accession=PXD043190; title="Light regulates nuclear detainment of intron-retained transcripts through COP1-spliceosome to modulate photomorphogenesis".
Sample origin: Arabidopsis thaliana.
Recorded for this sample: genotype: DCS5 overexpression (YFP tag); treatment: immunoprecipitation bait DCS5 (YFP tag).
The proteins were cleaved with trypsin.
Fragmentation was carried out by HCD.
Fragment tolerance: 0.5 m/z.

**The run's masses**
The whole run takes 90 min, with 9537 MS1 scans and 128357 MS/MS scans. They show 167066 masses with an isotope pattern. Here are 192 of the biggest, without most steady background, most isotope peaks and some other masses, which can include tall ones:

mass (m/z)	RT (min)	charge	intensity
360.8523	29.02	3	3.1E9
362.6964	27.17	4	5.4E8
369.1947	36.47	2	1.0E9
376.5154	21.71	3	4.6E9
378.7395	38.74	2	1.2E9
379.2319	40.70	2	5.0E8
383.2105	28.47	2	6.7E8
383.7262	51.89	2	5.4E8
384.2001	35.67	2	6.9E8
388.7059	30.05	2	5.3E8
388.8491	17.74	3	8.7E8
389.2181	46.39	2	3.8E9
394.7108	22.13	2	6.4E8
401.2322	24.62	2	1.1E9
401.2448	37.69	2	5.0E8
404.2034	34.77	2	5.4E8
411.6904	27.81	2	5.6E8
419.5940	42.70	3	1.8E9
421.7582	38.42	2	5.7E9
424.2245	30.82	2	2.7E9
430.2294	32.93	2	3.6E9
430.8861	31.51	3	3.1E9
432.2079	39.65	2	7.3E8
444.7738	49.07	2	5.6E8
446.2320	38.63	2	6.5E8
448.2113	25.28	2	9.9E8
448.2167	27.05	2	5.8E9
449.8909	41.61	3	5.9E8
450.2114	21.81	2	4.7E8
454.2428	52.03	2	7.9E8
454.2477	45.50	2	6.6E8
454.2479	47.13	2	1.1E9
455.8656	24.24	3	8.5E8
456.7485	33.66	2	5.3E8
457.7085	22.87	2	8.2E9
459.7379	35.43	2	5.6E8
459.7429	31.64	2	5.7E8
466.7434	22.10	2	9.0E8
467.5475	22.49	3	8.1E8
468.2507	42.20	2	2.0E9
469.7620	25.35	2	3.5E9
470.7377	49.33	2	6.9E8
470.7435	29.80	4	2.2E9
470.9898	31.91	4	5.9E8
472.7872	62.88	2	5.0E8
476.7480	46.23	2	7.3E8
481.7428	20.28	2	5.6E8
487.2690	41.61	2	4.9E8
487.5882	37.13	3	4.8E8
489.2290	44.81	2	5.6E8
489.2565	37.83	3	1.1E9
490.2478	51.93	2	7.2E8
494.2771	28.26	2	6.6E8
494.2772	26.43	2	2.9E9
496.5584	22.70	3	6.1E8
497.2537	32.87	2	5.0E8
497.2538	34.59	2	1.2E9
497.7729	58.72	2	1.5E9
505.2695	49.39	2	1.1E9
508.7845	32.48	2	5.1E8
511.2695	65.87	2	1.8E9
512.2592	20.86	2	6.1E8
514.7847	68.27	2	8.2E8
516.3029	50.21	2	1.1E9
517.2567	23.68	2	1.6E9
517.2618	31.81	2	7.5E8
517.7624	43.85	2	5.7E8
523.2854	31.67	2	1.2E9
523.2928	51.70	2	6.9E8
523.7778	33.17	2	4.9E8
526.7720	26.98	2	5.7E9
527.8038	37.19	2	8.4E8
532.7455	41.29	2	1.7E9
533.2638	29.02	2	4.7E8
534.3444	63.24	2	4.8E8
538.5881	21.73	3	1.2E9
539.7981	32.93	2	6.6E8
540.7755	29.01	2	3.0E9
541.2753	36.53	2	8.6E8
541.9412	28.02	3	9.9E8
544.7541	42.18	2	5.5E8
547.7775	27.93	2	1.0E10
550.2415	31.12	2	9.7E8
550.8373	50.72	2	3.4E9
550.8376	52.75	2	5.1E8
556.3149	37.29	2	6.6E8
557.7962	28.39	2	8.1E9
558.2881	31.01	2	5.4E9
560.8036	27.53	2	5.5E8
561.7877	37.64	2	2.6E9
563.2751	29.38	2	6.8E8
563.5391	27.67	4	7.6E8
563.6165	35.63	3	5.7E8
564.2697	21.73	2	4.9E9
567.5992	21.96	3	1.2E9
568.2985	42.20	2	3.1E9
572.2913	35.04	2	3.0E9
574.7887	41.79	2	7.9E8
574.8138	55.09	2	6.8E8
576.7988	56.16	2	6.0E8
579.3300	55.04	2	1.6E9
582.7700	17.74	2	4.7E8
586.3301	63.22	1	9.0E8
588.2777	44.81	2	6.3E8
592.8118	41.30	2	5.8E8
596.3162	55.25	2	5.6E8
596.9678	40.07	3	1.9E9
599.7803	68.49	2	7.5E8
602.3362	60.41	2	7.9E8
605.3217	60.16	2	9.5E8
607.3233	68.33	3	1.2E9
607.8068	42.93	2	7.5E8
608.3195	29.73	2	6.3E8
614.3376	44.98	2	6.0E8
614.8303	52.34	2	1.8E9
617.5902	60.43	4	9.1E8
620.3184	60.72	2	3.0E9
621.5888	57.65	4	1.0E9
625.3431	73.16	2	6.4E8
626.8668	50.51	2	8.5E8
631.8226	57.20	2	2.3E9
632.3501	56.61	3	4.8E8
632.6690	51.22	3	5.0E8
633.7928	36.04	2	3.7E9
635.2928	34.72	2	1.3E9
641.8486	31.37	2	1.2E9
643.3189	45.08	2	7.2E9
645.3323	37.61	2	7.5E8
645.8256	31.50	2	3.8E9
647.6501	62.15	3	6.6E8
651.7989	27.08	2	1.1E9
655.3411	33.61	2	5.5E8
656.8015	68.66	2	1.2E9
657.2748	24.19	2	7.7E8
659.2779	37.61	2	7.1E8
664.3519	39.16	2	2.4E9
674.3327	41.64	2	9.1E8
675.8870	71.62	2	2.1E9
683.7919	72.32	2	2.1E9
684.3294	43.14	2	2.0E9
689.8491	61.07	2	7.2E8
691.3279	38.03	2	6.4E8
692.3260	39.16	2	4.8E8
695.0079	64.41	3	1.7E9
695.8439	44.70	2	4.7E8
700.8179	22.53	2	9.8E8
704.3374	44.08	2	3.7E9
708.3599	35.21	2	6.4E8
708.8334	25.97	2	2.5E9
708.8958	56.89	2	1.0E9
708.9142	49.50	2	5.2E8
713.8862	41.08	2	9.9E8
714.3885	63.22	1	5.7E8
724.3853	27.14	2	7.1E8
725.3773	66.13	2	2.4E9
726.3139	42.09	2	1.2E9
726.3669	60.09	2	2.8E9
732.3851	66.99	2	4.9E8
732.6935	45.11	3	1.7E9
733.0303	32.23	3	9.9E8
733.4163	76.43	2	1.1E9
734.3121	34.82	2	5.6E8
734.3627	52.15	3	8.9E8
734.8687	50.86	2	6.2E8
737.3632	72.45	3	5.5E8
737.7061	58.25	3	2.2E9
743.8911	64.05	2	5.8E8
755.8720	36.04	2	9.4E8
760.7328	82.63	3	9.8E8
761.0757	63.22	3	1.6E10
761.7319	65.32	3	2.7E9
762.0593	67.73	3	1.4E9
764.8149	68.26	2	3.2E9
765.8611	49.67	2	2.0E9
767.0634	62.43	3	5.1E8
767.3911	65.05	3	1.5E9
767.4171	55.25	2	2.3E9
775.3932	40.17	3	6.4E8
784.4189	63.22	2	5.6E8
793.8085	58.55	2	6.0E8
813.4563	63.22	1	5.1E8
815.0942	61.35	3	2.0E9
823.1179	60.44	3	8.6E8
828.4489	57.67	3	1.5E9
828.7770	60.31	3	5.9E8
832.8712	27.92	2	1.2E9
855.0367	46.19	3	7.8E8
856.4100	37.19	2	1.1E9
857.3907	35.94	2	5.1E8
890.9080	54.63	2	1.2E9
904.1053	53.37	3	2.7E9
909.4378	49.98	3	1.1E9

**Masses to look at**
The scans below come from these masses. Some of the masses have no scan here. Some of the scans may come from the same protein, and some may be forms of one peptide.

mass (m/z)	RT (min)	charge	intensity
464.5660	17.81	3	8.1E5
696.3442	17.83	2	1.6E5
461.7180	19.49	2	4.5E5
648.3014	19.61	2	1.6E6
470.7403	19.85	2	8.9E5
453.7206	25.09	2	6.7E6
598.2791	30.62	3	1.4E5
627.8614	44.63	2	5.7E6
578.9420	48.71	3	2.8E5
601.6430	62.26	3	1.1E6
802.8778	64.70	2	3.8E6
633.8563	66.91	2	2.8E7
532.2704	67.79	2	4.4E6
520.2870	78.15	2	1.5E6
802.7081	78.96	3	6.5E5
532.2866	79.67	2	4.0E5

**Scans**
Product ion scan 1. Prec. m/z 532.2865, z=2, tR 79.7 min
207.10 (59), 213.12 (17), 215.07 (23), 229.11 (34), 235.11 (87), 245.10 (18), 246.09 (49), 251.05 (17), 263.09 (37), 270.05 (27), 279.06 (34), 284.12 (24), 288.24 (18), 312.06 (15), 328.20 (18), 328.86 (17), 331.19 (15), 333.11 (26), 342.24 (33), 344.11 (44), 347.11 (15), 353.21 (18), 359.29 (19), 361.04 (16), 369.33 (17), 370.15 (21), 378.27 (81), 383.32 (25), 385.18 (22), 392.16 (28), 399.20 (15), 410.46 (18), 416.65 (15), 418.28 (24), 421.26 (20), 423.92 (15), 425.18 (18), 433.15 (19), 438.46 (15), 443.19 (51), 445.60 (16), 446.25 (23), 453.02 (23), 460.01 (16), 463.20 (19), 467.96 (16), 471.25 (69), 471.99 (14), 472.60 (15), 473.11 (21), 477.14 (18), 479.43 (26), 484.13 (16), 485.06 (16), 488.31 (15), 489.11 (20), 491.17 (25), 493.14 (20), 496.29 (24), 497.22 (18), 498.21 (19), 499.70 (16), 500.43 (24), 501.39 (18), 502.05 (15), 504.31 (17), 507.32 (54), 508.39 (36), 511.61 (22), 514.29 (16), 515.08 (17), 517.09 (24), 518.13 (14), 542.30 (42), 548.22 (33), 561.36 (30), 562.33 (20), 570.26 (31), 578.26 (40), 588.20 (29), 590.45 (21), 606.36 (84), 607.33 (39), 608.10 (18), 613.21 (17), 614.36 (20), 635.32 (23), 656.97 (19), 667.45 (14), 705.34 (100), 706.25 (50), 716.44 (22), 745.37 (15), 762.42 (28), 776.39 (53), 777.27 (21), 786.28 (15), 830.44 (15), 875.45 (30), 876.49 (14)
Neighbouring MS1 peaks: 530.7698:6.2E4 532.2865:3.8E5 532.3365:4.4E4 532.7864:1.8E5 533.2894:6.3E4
Candidate: VDLDYVLGIG (moderate, 75%)
From: CobW C-terminal domain-containing protein (At1g80480, A0A654ESB2), if the peptide is right
Peak identities: 215.07 -> b2, 246.09 -> y3, 328.20 -> b3, 359.29 -> y4, 425.18 -> b4-H2O, 443.19 -> b4, 606.36 -> b5, 607.33 -> b5 M+1, 705.34 -> b6, 706.25 -> b6 M+1, 875.45 -> b8, 876.49 -> b8 M+1

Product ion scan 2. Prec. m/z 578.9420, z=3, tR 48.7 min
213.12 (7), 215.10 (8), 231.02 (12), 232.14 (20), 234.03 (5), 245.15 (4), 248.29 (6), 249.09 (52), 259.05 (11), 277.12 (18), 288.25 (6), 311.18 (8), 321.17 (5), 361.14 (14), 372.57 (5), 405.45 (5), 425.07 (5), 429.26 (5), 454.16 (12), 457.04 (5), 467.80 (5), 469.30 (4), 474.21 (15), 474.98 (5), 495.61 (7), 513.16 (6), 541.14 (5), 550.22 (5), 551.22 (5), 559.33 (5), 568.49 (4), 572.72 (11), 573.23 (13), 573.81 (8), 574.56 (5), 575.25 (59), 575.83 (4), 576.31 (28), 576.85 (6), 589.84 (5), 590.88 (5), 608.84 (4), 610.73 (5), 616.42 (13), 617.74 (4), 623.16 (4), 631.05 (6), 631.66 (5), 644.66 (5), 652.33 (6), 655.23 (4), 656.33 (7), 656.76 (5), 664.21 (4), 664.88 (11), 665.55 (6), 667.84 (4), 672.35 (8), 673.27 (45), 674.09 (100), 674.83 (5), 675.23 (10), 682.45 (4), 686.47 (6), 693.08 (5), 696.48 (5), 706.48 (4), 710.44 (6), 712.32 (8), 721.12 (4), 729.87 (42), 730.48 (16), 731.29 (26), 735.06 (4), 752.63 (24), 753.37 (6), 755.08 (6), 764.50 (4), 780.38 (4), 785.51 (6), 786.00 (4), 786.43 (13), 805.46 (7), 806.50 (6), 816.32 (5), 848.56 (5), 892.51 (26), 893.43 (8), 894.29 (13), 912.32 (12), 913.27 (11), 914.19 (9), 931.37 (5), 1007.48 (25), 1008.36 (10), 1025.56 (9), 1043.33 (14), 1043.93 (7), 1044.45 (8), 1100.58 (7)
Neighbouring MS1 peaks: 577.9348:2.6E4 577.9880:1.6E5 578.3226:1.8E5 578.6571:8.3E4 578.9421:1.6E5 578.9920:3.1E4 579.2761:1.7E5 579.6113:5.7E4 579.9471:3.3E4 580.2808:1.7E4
Candidate: EFIGGSHDSMVTLEGR (very strong, 99%)
From: Microtubule-associated protein TORTIFOLIA1 (TOR1, Q9T041)
Peak identities: 232.14 -> y2, 249.09 -> a2, 259.05 -> b2-H2O, 277.12 -> b2, 361.14 -> y3, 474.21 -> y4, 572.72 -> y10^2, 575.25 -> y5, 616.42 -> y11^2, 656.33 -> y6-H2O, 673.27 -> y13^2, 729.87 -> y14^2, 752.63 -> b14^2, 805.46 -> y7, 892.51 -> y8, 893.43 -> y8 M+1, 912.32 -> b9-H2O, 1007.48 -> y9, 1008.36 -> y9 M+1

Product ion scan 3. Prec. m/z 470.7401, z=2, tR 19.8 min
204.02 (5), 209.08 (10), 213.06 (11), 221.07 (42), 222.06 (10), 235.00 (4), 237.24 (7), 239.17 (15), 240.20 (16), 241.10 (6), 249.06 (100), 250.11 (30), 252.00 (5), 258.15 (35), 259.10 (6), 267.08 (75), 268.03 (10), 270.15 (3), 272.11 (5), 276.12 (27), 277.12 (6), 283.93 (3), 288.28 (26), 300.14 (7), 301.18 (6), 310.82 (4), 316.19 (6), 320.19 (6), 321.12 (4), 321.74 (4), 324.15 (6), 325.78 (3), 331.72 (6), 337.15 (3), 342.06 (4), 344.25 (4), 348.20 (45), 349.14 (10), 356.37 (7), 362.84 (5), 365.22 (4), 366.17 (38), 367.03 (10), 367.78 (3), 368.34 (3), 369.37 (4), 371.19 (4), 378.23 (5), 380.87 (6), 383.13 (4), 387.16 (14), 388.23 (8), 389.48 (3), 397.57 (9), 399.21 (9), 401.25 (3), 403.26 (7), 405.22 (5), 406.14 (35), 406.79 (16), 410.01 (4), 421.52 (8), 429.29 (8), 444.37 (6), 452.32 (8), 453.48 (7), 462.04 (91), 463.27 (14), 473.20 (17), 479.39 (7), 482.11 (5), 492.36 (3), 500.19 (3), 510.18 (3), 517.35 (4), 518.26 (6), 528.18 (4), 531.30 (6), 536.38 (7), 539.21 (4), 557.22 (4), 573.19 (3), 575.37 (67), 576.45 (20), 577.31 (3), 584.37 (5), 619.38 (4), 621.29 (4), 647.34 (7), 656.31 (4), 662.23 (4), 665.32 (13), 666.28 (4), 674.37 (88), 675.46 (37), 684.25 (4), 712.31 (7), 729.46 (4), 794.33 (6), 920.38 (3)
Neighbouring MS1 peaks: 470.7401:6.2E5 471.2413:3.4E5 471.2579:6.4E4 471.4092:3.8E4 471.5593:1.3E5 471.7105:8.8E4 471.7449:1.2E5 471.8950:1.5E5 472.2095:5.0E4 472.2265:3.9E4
Candidate: EHVLGEEK (very strong, 99%)
From: T-complex protein 1 subunit zeta 2 (CCT6B, Q8L7N0) (or a close relative)
Peak identities: 239.17 -> a2, 240.20 -> b4^2, 249.06 -> b2-H2O, 258.15 -> y2-H2O, 267.08 -> b2, 276.12 -> y2, 288.28 -> y5^2, 348.20 -> b3-H2O, 366.17 -> b3, 367.03 -> b3 M+1, 387.16 -> y3-H2O, 405.22 -> y3, 406.14 -> y7^2, 462.04 -> parent-H2O^2, 518.26 -> b5-H2O, 575.37 -> y5, 576.45 -> y5 M+1, 647.34 -> b6-H2O, 656.31 -> y6-H2O, 665.32 -> b6, 666.28 -> b6 M+1, 674.37 -> y6, 675.46 -> y6 M+1, 794.33 -> b7

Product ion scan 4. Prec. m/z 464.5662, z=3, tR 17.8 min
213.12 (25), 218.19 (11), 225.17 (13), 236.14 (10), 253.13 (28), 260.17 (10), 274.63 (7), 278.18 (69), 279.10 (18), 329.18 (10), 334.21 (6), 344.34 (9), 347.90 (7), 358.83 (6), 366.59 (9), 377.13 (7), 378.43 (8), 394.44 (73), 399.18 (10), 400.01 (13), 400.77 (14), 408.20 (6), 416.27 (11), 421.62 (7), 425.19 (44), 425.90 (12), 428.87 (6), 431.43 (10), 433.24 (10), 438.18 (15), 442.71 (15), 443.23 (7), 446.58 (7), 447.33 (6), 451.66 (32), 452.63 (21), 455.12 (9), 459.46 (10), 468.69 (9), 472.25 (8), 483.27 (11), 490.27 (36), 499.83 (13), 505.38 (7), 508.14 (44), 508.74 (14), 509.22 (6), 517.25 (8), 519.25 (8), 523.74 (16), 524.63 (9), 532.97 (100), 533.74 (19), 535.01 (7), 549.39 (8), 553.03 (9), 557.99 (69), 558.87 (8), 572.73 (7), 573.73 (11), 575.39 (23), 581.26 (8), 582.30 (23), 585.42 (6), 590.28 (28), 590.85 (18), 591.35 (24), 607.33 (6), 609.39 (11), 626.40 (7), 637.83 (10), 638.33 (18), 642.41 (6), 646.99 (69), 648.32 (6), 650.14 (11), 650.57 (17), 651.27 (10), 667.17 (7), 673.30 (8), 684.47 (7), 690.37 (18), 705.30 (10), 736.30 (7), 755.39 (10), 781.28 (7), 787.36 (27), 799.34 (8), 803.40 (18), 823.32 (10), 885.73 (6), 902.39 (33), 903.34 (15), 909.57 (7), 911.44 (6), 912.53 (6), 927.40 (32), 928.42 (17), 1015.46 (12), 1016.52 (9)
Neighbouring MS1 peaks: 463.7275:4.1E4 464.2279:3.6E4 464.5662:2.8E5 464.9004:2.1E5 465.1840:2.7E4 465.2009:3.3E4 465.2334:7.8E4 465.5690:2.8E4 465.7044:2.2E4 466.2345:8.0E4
Candidate: VLDHGSRHPDMK (very strong, 99%)
From: T-complex protein 1 subunit zeta 2 (CCT6B, Q8L7N0) (or a close relative)
Peak identities: 213.12 -> b2, 278.18 -> y2, 451.66 -> b8^2, 490.27 -> y4, 532.97 -> y9^2, 557.99 -> b10^2, 590.28 -> y10^2, 646.99 -> y11^2, 902.39 -> b8, 903.34 -> b8 M+1, 927.40 -> y8, 928.42 -> y8 M+1

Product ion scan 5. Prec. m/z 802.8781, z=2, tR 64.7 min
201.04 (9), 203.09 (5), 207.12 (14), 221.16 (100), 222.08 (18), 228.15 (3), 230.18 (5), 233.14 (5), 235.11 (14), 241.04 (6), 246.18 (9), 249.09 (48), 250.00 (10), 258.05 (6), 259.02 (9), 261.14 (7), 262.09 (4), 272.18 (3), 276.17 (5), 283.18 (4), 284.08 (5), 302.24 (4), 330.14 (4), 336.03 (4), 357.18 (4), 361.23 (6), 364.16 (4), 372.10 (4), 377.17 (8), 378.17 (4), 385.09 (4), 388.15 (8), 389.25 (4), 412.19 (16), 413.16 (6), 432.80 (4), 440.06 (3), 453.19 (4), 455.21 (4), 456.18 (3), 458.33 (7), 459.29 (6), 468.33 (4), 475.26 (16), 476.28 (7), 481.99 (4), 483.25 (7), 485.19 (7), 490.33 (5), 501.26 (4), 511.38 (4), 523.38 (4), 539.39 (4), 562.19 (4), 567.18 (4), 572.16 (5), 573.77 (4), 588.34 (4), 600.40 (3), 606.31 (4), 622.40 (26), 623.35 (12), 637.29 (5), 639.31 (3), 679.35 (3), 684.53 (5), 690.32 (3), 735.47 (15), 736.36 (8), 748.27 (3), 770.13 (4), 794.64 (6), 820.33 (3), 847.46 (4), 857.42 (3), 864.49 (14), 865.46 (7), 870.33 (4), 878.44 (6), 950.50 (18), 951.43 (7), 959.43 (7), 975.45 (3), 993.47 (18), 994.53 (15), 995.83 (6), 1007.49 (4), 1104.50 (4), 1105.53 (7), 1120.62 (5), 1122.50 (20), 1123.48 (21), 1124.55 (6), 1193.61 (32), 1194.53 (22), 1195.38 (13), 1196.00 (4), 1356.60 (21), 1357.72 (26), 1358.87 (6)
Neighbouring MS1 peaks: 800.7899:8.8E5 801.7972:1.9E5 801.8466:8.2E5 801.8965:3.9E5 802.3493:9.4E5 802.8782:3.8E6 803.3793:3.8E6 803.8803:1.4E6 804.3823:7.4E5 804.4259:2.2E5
Candidate: TFYAEEEIFNDVK (very strong, 99%)
From: CobW C-terminal domain-containing protein (At1g80480, A0A654ESB2)
Peak identities: 221.16 -> a2, 228.15 -> y2-H2O, 246.18 -> y2, 249.09 -> b2, 361.23 -> y3, 412.19 -> b3, 413.16 -> b3 M+1, 455.21 -> a4, 475.26 -> y4, 476.28 -> y4 M+1, 483.25 -> b4, 622.40 -> y5, 623.35 -> y5 M+1, 735.47 -> y6, 736.36 -> y6 M+1, 847.46 -> y7-NH3, 864.49 -> y7, 865.46 -> y7 M+1, 870.33 -> b7, 975.45 -> y8-H2O, 993.47 -> y8, 994.53 -> y8 M+1, 1104.50 -> y9-H2O, 1105.53 -> y9-NH3, 1122.50 -> y9, 1193.61 -> y10, 1194.53 -> y10 M+1, 1356.60 -> y11

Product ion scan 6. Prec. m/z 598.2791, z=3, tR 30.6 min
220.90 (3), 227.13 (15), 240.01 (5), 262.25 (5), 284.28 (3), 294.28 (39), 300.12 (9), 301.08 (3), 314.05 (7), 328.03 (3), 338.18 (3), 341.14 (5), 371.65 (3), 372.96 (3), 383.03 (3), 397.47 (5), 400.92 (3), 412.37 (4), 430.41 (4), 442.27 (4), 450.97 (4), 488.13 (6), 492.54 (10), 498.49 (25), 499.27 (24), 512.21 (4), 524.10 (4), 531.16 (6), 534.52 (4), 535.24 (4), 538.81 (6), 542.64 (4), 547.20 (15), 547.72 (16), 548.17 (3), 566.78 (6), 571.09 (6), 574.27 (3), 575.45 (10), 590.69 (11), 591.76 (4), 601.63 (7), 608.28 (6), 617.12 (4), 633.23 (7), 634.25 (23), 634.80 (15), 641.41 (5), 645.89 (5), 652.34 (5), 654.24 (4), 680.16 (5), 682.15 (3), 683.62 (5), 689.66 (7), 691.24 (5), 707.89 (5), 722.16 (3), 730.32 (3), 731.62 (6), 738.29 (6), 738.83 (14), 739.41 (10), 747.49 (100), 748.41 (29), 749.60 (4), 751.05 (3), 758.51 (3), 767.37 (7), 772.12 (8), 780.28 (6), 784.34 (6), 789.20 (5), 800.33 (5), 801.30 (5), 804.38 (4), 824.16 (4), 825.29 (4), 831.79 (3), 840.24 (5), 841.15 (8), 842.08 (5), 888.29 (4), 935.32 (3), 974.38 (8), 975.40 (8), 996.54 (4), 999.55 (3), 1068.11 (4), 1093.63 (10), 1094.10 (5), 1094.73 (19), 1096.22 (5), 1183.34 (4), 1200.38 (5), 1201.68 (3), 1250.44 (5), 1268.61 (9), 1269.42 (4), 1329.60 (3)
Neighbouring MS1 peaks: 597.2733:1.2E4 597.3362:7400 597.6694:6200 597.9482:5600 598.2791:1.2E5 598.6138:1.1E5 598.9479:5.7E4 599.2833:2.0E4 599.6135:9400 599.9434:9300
Candidate: LGEPESSPSEKENDFK (very strong, 99%)
From: hypothetical protein (AT9943_LOCUS6838, A0A7G2E6M3)
Peak identities: 294.28 -> y2, 300.12 -> b3, 547.72 -> y9^2, 590.69 -> y10^2, 634.25 -> y11^2 or y5-H2O, 652.34 -> y5, 738.83 -> y13-H2O^2 or y13-NH3^2, 747.49 -> y13^2, 996.54 -> y8, 1093.63 -> y9

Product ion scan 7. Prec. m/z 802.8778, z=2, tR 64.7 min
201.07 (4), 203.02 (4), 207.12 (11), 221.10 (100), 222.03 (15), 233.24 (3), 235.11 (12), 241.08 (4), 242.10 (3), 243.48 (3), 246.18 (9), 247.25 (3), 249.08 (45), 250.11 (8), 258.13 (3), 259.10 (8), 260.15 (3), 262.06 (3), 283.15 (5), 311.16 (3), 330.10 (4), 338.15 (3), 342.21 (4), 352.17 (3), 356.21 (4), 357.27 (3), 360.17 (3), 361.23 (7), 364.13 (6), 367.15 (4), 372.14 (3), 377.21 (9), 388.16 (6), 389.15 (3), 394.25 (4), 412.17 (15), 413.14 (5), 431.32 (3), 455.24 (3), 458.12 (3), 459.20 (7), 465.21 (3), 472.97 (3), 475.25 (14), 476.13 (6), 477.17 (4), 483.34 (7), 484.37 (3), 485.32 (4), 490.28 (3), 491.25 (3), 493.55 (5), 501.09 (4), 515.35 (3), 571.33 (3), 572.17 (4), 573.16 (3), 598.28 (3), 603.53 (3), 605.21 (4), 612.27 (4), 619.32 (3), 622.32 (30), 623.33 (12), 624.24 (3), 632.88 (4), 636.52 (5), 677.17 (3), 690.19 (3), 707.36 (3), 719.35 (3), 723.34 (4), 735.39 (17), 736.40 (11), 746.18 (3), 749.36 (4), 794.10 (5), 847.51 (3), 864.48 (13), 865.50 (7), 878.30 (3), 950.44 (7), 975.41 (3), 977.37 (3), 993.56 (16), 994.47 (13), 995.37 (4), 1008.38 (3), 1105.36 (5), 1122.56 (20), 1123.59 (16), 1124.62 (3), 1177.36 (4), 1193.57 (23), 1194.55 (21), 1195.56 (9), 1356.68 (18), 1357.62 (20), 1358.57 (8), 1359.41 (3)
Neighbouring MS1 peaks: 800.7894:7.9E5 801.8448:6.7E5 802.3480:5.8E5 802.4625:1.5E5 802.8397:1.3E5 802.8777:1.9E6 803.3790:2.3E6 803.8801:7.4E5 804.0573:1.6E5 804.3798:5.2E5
The same precursor as scan 5 and at about the same time. Recurring here: that scan's y4, y5, y6, y7, y8, y9, y10 and y11.
Candidate: TFYAEEEIFNDVK (very strong, 99%)
From: CobW C-terminal domain-containing protein (At1g80480, A0A654ESB2)
Peak identities: 221.10 -> a2, 246.18 -> y2, 249.08 -> b2, 361.23 -> y3, 394.25 -> b3-H2O, 412.17 -> b3, 413.14 -> b3 M+1, 455.24 -> a4, 465.21 -> b4-H2O, 475.25 -> y4, 476.13 -> y4 M+1, 483.34 -> b4, 612.27 -> b5, 622.32 -> y5, 623.33 -> y5 M+1, 723.34 -> b6-H2O, 735.39 -> y6, 847.51 -> y7-NH3, 864.48 -> y7, 865.50 -> y7 M+1, 975.41 -> y8-H2O, 993.56 -> y8, 1122.56 -> y9, 1123.59 -> y9 M+1, 1193.57 -> y10, 1194.55 -> y10 M+1, 1356.68 -> y11

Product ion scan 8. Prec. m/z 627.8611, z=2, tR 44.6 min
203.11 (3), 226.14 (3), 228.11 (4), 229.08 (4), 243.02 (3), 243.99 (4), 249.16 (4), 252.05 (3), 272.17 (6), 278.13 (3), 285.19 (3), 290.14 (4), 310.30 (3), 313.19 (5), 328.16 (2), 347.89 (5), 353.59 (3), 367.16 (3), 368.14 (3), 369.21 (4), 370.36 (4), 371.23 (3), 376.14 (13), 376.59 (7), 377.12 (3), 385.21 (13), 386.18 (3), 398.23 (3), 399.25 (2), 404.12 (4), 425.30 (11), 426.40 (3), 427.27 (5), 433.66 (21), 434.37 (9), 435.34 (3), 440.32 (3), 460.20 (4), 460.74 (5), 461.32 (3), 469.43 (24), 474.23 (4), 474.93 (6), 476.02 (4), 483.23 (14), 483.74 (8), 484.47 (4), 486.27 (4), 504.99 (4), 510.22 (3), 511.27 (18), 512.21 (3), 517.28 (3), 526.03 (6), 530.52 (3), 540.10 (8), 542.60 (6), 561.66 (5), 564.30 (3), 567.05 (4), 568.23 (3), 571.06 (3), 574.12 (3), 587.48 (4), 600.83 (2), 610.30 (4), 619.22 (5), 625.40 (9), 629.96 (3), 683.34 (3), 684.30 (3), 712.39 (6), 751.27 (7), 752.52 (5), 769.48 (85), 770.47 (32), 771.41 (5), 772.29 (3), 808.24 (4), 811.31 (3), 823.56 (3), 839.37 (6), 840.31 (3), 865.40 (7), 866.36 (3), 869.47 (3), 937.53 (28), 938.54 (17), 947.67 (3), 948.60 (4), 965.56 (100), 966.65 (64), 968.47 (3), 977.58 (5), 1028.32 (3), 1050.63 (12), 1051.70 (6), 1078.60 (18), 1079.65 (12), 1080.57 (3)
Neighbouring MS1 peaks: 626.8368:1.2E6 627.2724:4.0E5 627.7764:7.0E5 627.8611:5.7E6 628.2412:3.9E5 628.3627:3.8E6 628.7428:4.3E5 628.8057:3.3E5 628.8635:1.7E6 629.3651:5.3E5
Candidate: RQLINSGPVIAS (very strong, 99%)
From: T-complex protein 1 subunit zeta 2 (CCT6B, Q8L7N0) (or a close relative)
Peak identities: 272.17 -> y3-H2O, 285.19 -> b2, 290.14 -> y3, 370.36 -> a3, 385.21 -> b7^2, 398.23 -> b3, 433.66 -> b8^2, 483.23 -> b9^2 or a4, 486.27 -> y5, 511.27 -> b4, 512.21 -> b4 M+1, 625.40 -> b5, 712.39 -> b6, 769.48 -> b7, 770.47 -> b7 M+1, 937.53 -> a9, 948.60 -> b9-NH3, 965.56 -> b9, 966.65 -> b9 M+1, 1050.63 -> a10, 1078.60 -> b10, 1079.65 -> b10 M+1

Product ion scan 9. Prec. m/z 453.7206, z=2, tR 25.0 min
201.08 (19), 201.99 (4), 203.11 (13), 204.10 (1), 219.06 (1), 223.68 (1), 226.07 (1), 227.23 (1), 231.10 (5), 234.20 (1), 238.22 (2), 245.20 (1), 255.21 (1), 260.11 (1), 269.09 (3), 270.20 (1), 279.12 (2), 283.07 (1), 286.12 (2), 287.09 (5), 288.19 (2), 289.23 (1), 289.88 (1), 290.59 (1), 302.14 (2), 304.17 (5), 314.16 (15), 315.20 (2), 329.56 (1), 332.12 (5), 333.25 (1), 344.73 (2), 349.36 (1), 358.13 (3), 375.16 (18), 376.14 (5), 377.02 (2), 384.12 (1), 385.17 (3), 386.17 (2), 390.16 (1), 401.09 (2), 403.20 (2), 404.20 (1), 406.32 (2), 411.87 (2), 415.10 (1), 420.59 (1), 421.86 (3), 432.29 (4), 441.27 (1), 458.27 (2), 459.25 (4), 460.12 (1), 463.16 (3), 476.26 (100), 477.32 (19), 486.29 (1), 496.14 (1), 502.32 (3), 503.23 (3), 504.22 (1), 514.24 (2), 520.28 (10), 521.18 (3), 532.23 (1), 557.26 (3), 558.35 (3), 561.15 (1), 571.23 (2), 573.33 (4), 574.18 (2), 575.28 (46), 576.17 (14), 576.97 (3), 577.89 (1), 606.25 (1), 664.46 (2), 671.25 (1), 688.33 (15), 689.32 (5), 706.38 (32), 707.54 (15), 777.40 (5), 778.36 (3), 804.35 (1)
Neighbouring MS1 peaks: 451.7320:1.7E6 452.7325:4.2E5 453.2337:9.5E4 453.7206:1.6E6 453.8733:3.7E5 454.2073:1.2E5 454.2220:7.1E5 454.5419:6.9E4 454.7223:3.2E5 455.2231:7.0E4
Candidate: EAMVTAER (very strong, 99%)
From: T-complex protein 1 subunit zeta 2 (CCT6B, Q8L7N0) (or a close relative)
Peak identities: 201.08 -> b2, 286.12 -> y2-H2O, 287.09 -> y2-NH3, 314.16 -> b3-H2O, 332.12 -> b3, 358.13 -> y3-NH3, 375.16 -> y3, 376.14 -> y3 M+1, 458.27 -> y4-H2O, 459.25 -> y4-NH3, 460.12 -> y4-NH3 M+1, 476.26 -> y4, 477.32 -> y4 M+1, 557.26 -> y5-H2O, 558.35 -> y5-NH3, 575.28 -> y5, 576.17 -> y5 M+1, 688.33 -> y6-H2O, 706.38 -> y6, 707.54 -> y6 M+1, 777.40 -> y7, 778.36 -> y7 M+1

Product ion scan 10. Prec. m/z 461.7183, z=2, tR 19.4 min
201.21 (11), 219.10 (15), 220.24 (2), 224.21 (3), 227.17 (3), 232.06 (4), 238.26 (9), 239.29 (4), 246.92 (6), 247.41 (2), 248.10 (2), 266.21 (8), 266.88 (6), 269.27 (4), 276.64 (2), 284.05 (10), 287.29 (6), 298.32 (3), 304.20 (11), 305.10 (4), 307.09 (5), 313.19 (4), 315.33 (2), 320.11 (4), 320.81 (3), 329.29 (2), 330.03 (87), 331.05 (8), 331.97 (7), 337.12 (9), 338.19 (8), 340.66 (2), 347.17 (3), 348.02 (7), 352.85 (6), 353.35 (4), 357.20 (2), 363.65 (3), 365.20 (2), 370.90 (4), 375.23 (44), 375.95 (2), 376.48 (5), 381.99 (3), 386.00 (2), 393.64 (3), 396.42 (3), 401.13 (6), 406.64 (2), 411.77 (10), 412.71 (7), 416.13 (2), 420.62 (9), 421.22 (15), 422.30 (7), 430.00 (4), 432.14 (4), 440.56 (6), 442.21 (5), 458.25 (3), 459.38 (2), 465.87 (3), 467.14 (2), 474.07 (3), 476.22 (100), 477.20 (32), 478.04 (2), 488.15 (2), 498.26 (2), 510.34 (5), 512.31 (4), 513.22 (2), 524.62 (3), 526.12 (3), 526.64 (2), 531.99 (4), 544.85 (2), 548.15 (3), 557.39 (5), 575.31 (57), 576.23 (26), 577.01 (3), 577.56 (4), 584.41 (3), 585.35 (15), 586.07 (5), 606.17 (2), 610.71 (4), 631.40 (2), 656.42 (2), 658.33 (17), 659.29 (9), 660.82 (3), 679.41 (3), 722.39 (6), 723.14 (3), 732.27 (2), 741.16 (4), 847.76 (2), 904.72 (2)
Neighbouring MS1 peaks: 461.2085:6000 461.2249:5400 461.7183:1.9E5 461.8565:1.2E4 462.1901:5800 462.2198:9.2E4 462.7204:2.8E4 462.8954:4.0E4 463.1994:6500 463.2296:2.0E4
Compared with scan 9, this peptide measures about 16.00 Da heavier. The peaks in common include scan 9's b2, y3, y4 and y5. Shifted by that mass: scan 9's y6 to 722.39.
Candidate: EAM(+15.99)VTAER (strong, 95%)
From: T-complex protein 1 subunit zeta 2 (CCT6B, Q8L7N0) (or a close relative)
Peak identities: 201.21 -> b2, 304.20 -> y2, 320.11 -> a3, 330.03 -> b3-H2O, 357.20 -> y3-H2O, 375.23 -> y3, 458.25 -> y4-H2O, 476.22 -> y4, 477.20 -> y4 M+1, 575.31 -> y5, 576.23 -> y5 M+1, 722.39 -> y6

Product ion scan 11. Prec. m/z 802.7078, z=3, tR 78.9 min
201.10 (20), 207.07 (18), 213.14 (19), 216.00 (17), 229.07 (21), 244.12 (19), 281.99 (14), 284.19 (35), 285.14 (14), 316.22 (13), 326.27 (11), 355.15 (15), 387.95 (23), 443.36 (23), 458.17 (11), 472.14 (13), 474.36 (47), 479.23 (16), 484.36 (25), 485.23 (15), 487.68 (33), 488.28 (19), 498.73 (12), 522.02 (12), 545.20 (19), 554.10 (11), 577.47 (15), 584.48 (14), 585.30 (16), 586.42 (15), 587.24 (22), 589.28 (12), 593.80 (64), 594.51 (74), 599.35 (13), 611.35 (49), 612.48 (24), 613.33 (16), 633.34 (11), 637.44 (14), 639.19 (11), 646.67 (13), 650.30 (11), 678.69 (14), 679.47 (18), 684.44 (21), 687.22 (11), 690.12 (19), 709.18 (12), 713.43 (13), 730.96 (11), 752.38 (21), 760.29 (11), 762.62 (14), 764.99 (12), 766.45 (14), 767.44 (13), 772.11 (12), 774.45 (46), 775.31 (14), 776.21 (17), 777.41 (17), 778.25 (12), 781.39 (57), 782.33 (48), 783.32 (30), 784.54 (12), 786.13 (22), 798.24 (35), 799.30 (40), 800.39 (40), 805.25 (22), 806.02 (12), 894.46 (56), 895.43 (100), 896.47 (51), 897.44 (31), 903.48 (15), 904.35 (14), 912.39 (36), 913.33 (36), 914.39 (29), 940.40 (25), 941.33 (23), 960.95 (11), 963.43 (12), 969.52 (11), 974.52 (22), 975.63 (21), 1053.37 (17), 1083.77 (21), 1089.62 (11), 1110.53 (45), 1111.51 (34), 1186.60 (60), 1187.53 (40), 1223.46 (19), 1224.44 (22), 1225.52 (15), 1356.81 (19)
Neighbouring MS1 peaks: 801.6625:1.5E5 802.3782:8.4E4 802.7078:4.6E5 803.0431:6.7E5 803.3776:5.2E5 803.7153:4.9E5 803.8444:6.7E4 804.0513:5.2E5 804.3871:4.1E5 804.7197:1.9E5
Candidate: no confident match

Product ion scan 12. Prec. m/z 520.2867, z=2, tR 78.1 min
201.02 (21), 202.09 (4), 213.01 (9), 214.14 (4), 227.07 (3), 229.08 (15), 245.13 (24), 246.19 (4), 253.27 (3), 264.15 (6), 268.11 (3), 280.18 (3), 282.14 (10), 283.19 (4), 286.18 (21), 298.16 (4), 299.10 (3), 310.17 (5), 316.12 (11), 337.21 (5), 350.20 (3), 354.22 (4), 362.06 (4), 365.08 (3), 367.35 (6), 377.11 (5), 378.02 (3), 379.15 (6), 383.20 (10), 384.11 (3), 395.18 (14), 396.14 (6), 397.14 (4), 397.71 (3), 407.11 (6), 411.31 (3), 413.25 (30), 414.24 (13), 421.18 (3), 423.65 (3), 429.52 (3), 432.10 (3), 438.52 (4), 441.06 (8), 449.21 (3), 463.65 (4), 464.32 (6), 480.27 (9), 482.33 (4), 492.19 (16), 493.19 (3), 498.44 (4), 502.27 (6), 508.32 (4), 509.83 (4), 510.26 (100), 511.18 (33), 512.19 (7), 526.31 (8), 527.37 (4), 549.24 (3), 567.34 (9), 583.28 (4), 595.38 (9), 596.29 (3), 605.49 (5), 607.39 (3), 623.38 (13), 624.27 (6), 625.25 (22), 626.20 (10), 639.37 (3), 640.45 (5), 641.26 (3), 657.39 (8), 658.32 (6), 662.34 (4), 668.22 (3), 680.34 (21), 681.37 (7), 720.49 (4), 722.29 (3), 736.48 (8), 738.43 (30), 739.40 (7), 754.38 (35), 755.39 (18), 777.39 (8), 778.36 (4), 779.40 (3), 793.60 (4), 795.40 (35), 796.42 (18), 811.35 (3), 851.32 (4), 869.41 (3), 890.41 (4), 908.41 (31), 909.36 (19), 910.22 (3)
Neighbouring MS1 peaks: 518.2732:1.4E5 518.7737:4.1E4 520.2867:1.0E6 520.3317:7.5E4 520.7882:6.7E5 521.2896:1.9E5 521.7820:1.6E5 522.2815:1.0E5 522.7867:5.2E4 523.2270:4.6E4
Candidate: GIDPPSLDLL (very strong, 99%)
From: T-complex protein 1 subunit zeta 2 (CCT6B, Q8L7N0) (or a close relative)
Peak identities: 245.13 -> y2, 268.11 -> b3-H2O, 286.18 -> b3, 365.08 -> b4-H2O, 383.20 -> b4, 384.11 -> b4 M+1, 480.27 -> b5, 549.24 -> b6-H2O, 567.34 -> b6, 639.37 -> y6-H2O, 657.39 -> y6, 662.34 -> b7-H2O, 680.34 -> b7, 681.37 -> b7 M+1, 754.38 -> y7, 755.39 -> y7 M+1, 777.39 -> b8-H2O, 778.36 -> b8-H2O M+1, 795.40 -> b8, 796.42 -> b8 M+1, 869.41 -> y8, 890.41 -> b9-H2O, 908.41 -> b9, 909.36 -> b9 M+1

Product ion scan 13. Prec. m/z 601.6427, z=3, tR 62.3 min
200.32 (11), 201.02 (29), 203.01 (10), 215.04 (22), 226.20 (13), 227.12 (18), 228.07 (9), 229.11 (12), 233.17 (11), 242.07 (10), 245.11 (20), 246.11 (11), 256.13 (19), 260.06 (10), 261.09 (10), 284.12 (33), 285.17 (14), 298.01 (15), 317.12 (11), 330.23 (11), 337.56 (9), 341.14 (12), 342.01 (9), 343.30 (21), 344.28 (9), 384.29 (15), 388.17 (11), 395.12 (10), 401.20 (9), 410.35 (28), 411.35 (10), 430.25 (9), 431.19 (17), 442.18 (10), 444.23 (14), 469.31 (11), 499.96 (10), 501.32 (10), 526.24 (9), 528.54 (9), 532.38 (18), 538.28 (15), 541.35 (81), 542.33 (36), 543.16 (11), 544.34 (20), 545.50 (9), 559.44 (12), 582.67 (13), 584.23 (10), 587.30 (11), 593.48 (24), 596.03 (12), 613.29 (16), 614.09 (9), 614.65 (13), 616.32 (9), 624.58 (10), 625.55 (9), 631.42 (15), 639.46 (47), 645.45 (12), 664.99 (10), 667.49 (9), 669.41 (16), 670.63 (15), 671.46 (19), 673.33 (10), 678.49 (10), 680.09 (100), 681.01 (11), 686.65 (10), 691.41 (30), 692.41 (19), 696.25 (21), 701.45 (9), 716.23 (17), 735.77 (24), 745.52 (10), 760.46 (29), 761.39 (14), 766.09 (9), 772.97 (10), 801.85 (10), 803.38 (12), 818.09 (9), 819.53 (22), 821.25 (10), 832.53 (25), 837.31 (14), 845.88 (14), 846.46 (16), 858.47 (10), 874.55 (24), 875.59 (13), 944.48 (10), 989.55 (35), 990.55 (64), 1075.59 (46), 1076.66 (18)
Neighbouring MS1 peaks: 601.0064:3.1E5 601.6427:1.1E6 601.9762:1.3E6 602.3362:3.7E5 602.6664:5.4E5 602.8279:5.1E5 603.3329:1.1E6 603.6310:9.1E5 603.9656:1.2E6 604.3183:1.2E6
Candidate: ISDEPWGWYKPPSKL (very strong, 99%)
From: Aminoaldehyde dehydrogenase ALDH10A9, peroxisomal (ALDH10A9, Q9STS1)
Peak identities: 330.23 -> y3-NH3, 444.23 -> y4, 538.28 -> y9^2, 541.35 -> y5, 631.42 -> y10^2, 669.41 -> y6, 680.09 -> y11^2, 832.53 -> y7, 1075.59 -> y9, 1076.66 -> y9 M+1

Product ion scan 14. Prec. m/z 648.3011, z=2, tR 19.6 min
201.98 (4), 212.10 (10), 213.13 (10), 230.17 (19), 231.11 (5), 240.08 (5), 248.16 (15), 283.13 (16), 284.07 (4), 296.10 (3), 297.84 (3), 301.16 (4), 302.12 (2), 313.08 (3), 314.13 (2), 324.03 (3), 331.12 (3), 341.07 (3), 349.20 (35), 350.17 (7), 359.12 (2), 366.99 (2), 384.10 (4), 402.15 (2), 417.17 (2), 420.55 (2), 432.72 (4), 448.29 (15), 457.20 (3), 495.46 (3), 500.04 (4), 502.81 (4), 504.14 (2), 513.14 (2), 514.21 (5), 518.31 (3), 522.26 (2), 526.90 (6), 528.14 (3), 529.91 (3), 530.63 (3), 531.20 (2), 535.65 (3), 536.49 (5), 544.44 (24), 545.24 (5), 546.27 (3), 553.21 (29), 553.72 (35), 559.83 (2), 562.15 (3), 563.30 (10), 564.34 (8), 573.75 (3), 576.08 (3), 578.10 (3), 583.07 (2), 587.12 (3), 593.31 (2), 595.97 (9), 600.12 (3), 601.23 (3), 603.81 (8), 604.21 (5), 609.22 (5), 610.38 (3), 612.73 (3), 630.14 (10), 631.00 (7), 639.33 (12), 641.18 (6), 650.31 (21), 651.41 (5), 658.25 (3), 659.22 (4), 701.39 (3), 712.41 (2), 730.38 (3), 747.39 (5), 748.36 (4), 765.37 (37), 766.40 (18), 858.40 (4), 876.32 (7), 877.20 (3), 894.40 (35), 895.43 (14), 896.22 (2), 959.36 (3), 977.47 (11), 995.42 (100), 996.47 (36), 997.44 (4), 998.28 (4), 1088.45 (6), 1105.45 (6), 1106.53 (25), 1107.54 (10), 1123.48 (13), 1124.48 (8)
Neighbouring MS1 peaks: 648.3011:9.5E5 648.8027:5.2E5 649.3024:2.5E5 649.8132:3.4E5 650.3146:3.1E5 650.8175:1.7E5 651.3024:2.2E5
Candidate: ATQTEDSDVTTK (very strong, 99%)
From: CobW C-terminal domain-containing protein (At1g80480, A0A654ESB2)
Peak identities: 230.17 -> y2-H2O, 248.16 -> y2, 283.13 -> b3-H2O, 301.16 -> b3, 349.20 -> y3, 350.17 -> y3 M+1, 384.10 -> b4-H2O, 402.15 -> b4, 448.29 -> y4, 513.14 -> b5-H2O, 514.21 -> b5-NH3, 531.20 -> b5, 553.21 -> y10-H2O^2, 563.30 -> y5, 639.33 -> parent-H2O^2, 650.31 -> y6, 651.41 -> y6 M+1, 747.39 -> y7-H2O, 765.37 -> y7, 766.40 -> y7 M+1, 894.40 -> y8, 895.43 -> y8 M+1, 977.47 -> y9-H2O, 995.42 -> y9, 996.47 -> y9 M+1, 1105.45 -> y10-H2O, 1106.53 -> y10-NH3, 1107.54 -> y10-NH3 M+1, 1123.48 -> y10, 1124.48 -> y10 M+1

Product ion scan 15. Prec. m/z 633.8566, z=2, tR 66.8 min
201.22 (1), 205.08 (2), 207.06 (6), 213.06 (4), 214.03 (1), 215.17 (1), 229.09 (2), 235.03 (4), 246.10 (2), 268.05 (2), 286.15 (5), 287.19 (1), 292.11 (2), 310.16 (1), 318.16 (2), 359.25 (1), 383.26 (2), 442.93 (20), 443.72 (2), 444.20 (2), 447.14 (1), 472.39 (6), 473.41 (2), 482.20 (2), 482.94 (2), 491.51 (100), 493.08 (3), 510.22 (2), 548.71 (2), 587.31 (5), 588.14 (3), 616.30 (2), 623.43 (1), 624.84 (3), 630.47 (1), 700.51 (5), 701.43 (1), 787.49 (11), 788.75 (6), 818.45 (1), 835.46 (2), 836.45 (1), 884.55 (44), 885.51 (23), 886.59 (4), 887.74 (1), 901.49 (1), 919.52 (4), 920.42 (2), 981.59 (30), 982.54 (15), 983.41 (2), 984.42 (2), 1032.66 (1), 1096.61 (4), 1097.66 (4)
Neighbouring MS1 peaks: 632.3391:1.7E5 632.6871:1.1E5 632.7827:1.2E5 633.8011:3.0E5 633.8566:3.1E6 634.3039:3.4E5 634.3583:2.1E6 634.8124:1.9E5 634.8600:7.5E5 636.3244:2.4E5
Compared with scan 12, the neutral mass is about 227.14 Da heavier. Shared peaks include that scan's b3. Shifted by that mass: that scan's y2 to 472.39 (y4 here), y6 to 884.55 (y8 here), y7 to 981.59 (y9 here), y8 to 1096.61 (y10 here).
Candidate: GIDPPSLDLLAR (very strong, 99%)
From: T-complex protein 1 subunit zeta 2 (CCT6B, Q8L7N0) (or a close relative)
Peak identities: 286.15 -> b3, 442.93 -> y8^2, 472.39 -> y4, 473.41 -> y4 M+1, 491.51 -> y9^2, 587.31 -> y5, 624.84 -> parent-H2O^2, 700.51 -> y6, 701.43 -> y6 M+1, 787.49 -> y7, 884.55 -> y8, 885.51 -> y8 M+1, 981.59 -> y9, 982.54 -> y9 M+1, 1096.61 -> y10

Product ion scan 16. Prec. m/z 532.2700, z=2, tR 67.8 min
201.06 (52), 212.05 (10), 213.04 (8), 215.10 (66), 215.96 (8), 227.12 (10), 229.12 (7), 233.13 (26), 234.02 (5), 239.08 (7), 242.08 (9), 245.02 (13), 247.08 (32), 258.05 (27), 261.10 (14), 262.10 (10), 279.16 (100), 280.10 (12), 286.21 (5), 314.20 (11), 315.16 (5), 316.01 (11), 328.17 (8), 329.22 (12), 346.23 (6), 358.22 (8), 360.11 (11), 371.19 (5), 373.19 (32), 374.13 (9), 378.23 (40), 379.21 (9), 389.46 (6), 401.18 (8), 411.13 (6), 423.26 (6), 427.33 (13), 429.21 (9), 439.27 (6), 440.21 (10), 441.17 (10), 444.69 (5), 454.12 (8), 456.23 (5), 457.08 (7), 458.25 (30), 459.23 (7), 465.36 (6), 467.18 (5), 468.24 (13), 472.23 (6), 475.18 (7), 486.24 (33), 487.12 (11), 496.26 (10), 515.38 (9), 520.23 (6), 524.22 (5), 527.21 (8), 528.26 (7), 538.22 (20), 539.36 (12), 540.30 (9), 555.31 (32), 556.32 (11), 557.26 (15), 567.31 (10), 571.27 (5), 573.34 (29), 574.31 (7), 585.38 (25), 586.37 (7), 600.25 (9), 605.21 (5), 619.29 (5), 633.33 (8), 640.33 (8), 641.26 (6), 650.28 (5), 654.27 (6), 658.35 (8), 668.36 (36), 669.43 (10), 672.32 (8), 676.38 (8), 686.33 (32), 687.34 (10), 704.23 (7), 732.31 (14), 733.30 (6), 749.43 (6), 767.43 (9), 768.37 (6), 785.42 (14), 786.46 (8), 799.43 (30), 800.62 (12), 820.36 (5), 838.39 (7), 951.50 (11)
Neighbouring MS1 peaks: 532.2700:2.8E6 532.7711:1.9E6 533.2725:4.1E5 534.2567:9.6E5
Candidate: SIGAEDIVM(+15.99)L (very strong, 99%)
From: CobW C-terminal domain-containing protein (At1g80480, A0A654ESB2)
Peak identities: 201.06 -> b2, 258.05 -> b3, 261.10 -> y2-H2O, 279.16 -> y2, 329.22 -> b4, 360.11 -> y3-H2O, 378.23 -> y3, 379.21 -> y3 M+1, 440.21 -> b5-H2O, 458.25 -> b5, 459.23 -> b5 M+1, 555.31 -> b6-H2O, 556.32 -> b6-H2O M+1, 573.34 -> b6, 574.31 -> b6 M+1, 658.35 -> a7, 668.36 -> b7-H2O, 669.43 -> b7-H2O M+1, 686.33 -> b7, 687.34 -> b7 M+1, 767.43 -> b8-H2O, 785.42 -> b8, 786.46 -> b8 M+1

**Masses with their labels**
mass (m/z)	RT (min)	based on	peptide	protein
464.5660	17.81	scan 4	VLDHGSRHPDMK	CCT6B (or a close relative)
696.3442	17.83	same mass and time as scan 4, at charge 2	VLDHGSRHPDMK	CCT6B (or a close relative)
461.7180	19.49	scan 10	EAM(+15.99)VTAER	CCT6B (or a close relative)
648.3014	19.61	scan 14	ATQTEDSDVTTK	CobW C-terminal domain-containing protein (A0A654ESB2)
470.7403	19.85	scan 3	EHVLGEEK	CCT6B (or a close relative)
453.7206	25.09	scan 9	EAMVTAER	CCT6B (or a close relative)
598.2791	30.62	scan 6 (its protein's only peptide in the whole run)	LGEPESSPSEKENDFK	hypothetical protein (A0A7G2E6M3) (rests on one peptide)
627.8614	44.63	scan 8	RQLINSGPVIAS	CCT6B (or a close relative)
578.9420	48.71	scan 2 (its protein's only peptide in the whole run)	EFIGGSHDSMVTLEGR	TOR1 (rests on one peptide)
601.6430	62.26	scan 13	ISDEPWGWYKPPSKL	ALDH10A9
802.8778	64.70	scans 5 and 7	TFYAEEEIFNDVK	CobW C-terminal domain-containing protein (A0A654ESB2)
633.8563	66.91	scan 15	GIDPPSLDLLAR	CCT6B (or a close relative)
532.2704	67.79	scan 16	SIGAEDIVM(+15.99)L	CobW C-terminal domain-containing protein (A0A654ESB2)
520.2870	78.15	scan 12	GIDPPSLDLL	CCT6B (or a close relative)
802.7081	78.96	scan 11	no label	-
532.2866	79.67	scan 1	VDLDYVLGIG (uncertain)	CobW C-terminal domain-containing protein (A0A654ESB2), if the peptide is right

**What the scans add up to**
- Scans 3, 4, 8, 9, 10, 12 and 15: 6 peptides of T-complex protein 1 subunit zeta 2 (CCT6B, Q8L7N0). These scans cover residues 214-225, 260-267, 298-309, 354-361 and 504-515 of its 535 residues. Each could also come from a close relative.
- Scans 5, 7, 14 and 16: 3 peptides of CobW C-terminal domain-containing protein (At1g80480, A0A654ESB2). These scans cover residues 71-82, 139-148 and 195-207 of its 444 residues. Scan 1 may belong here too.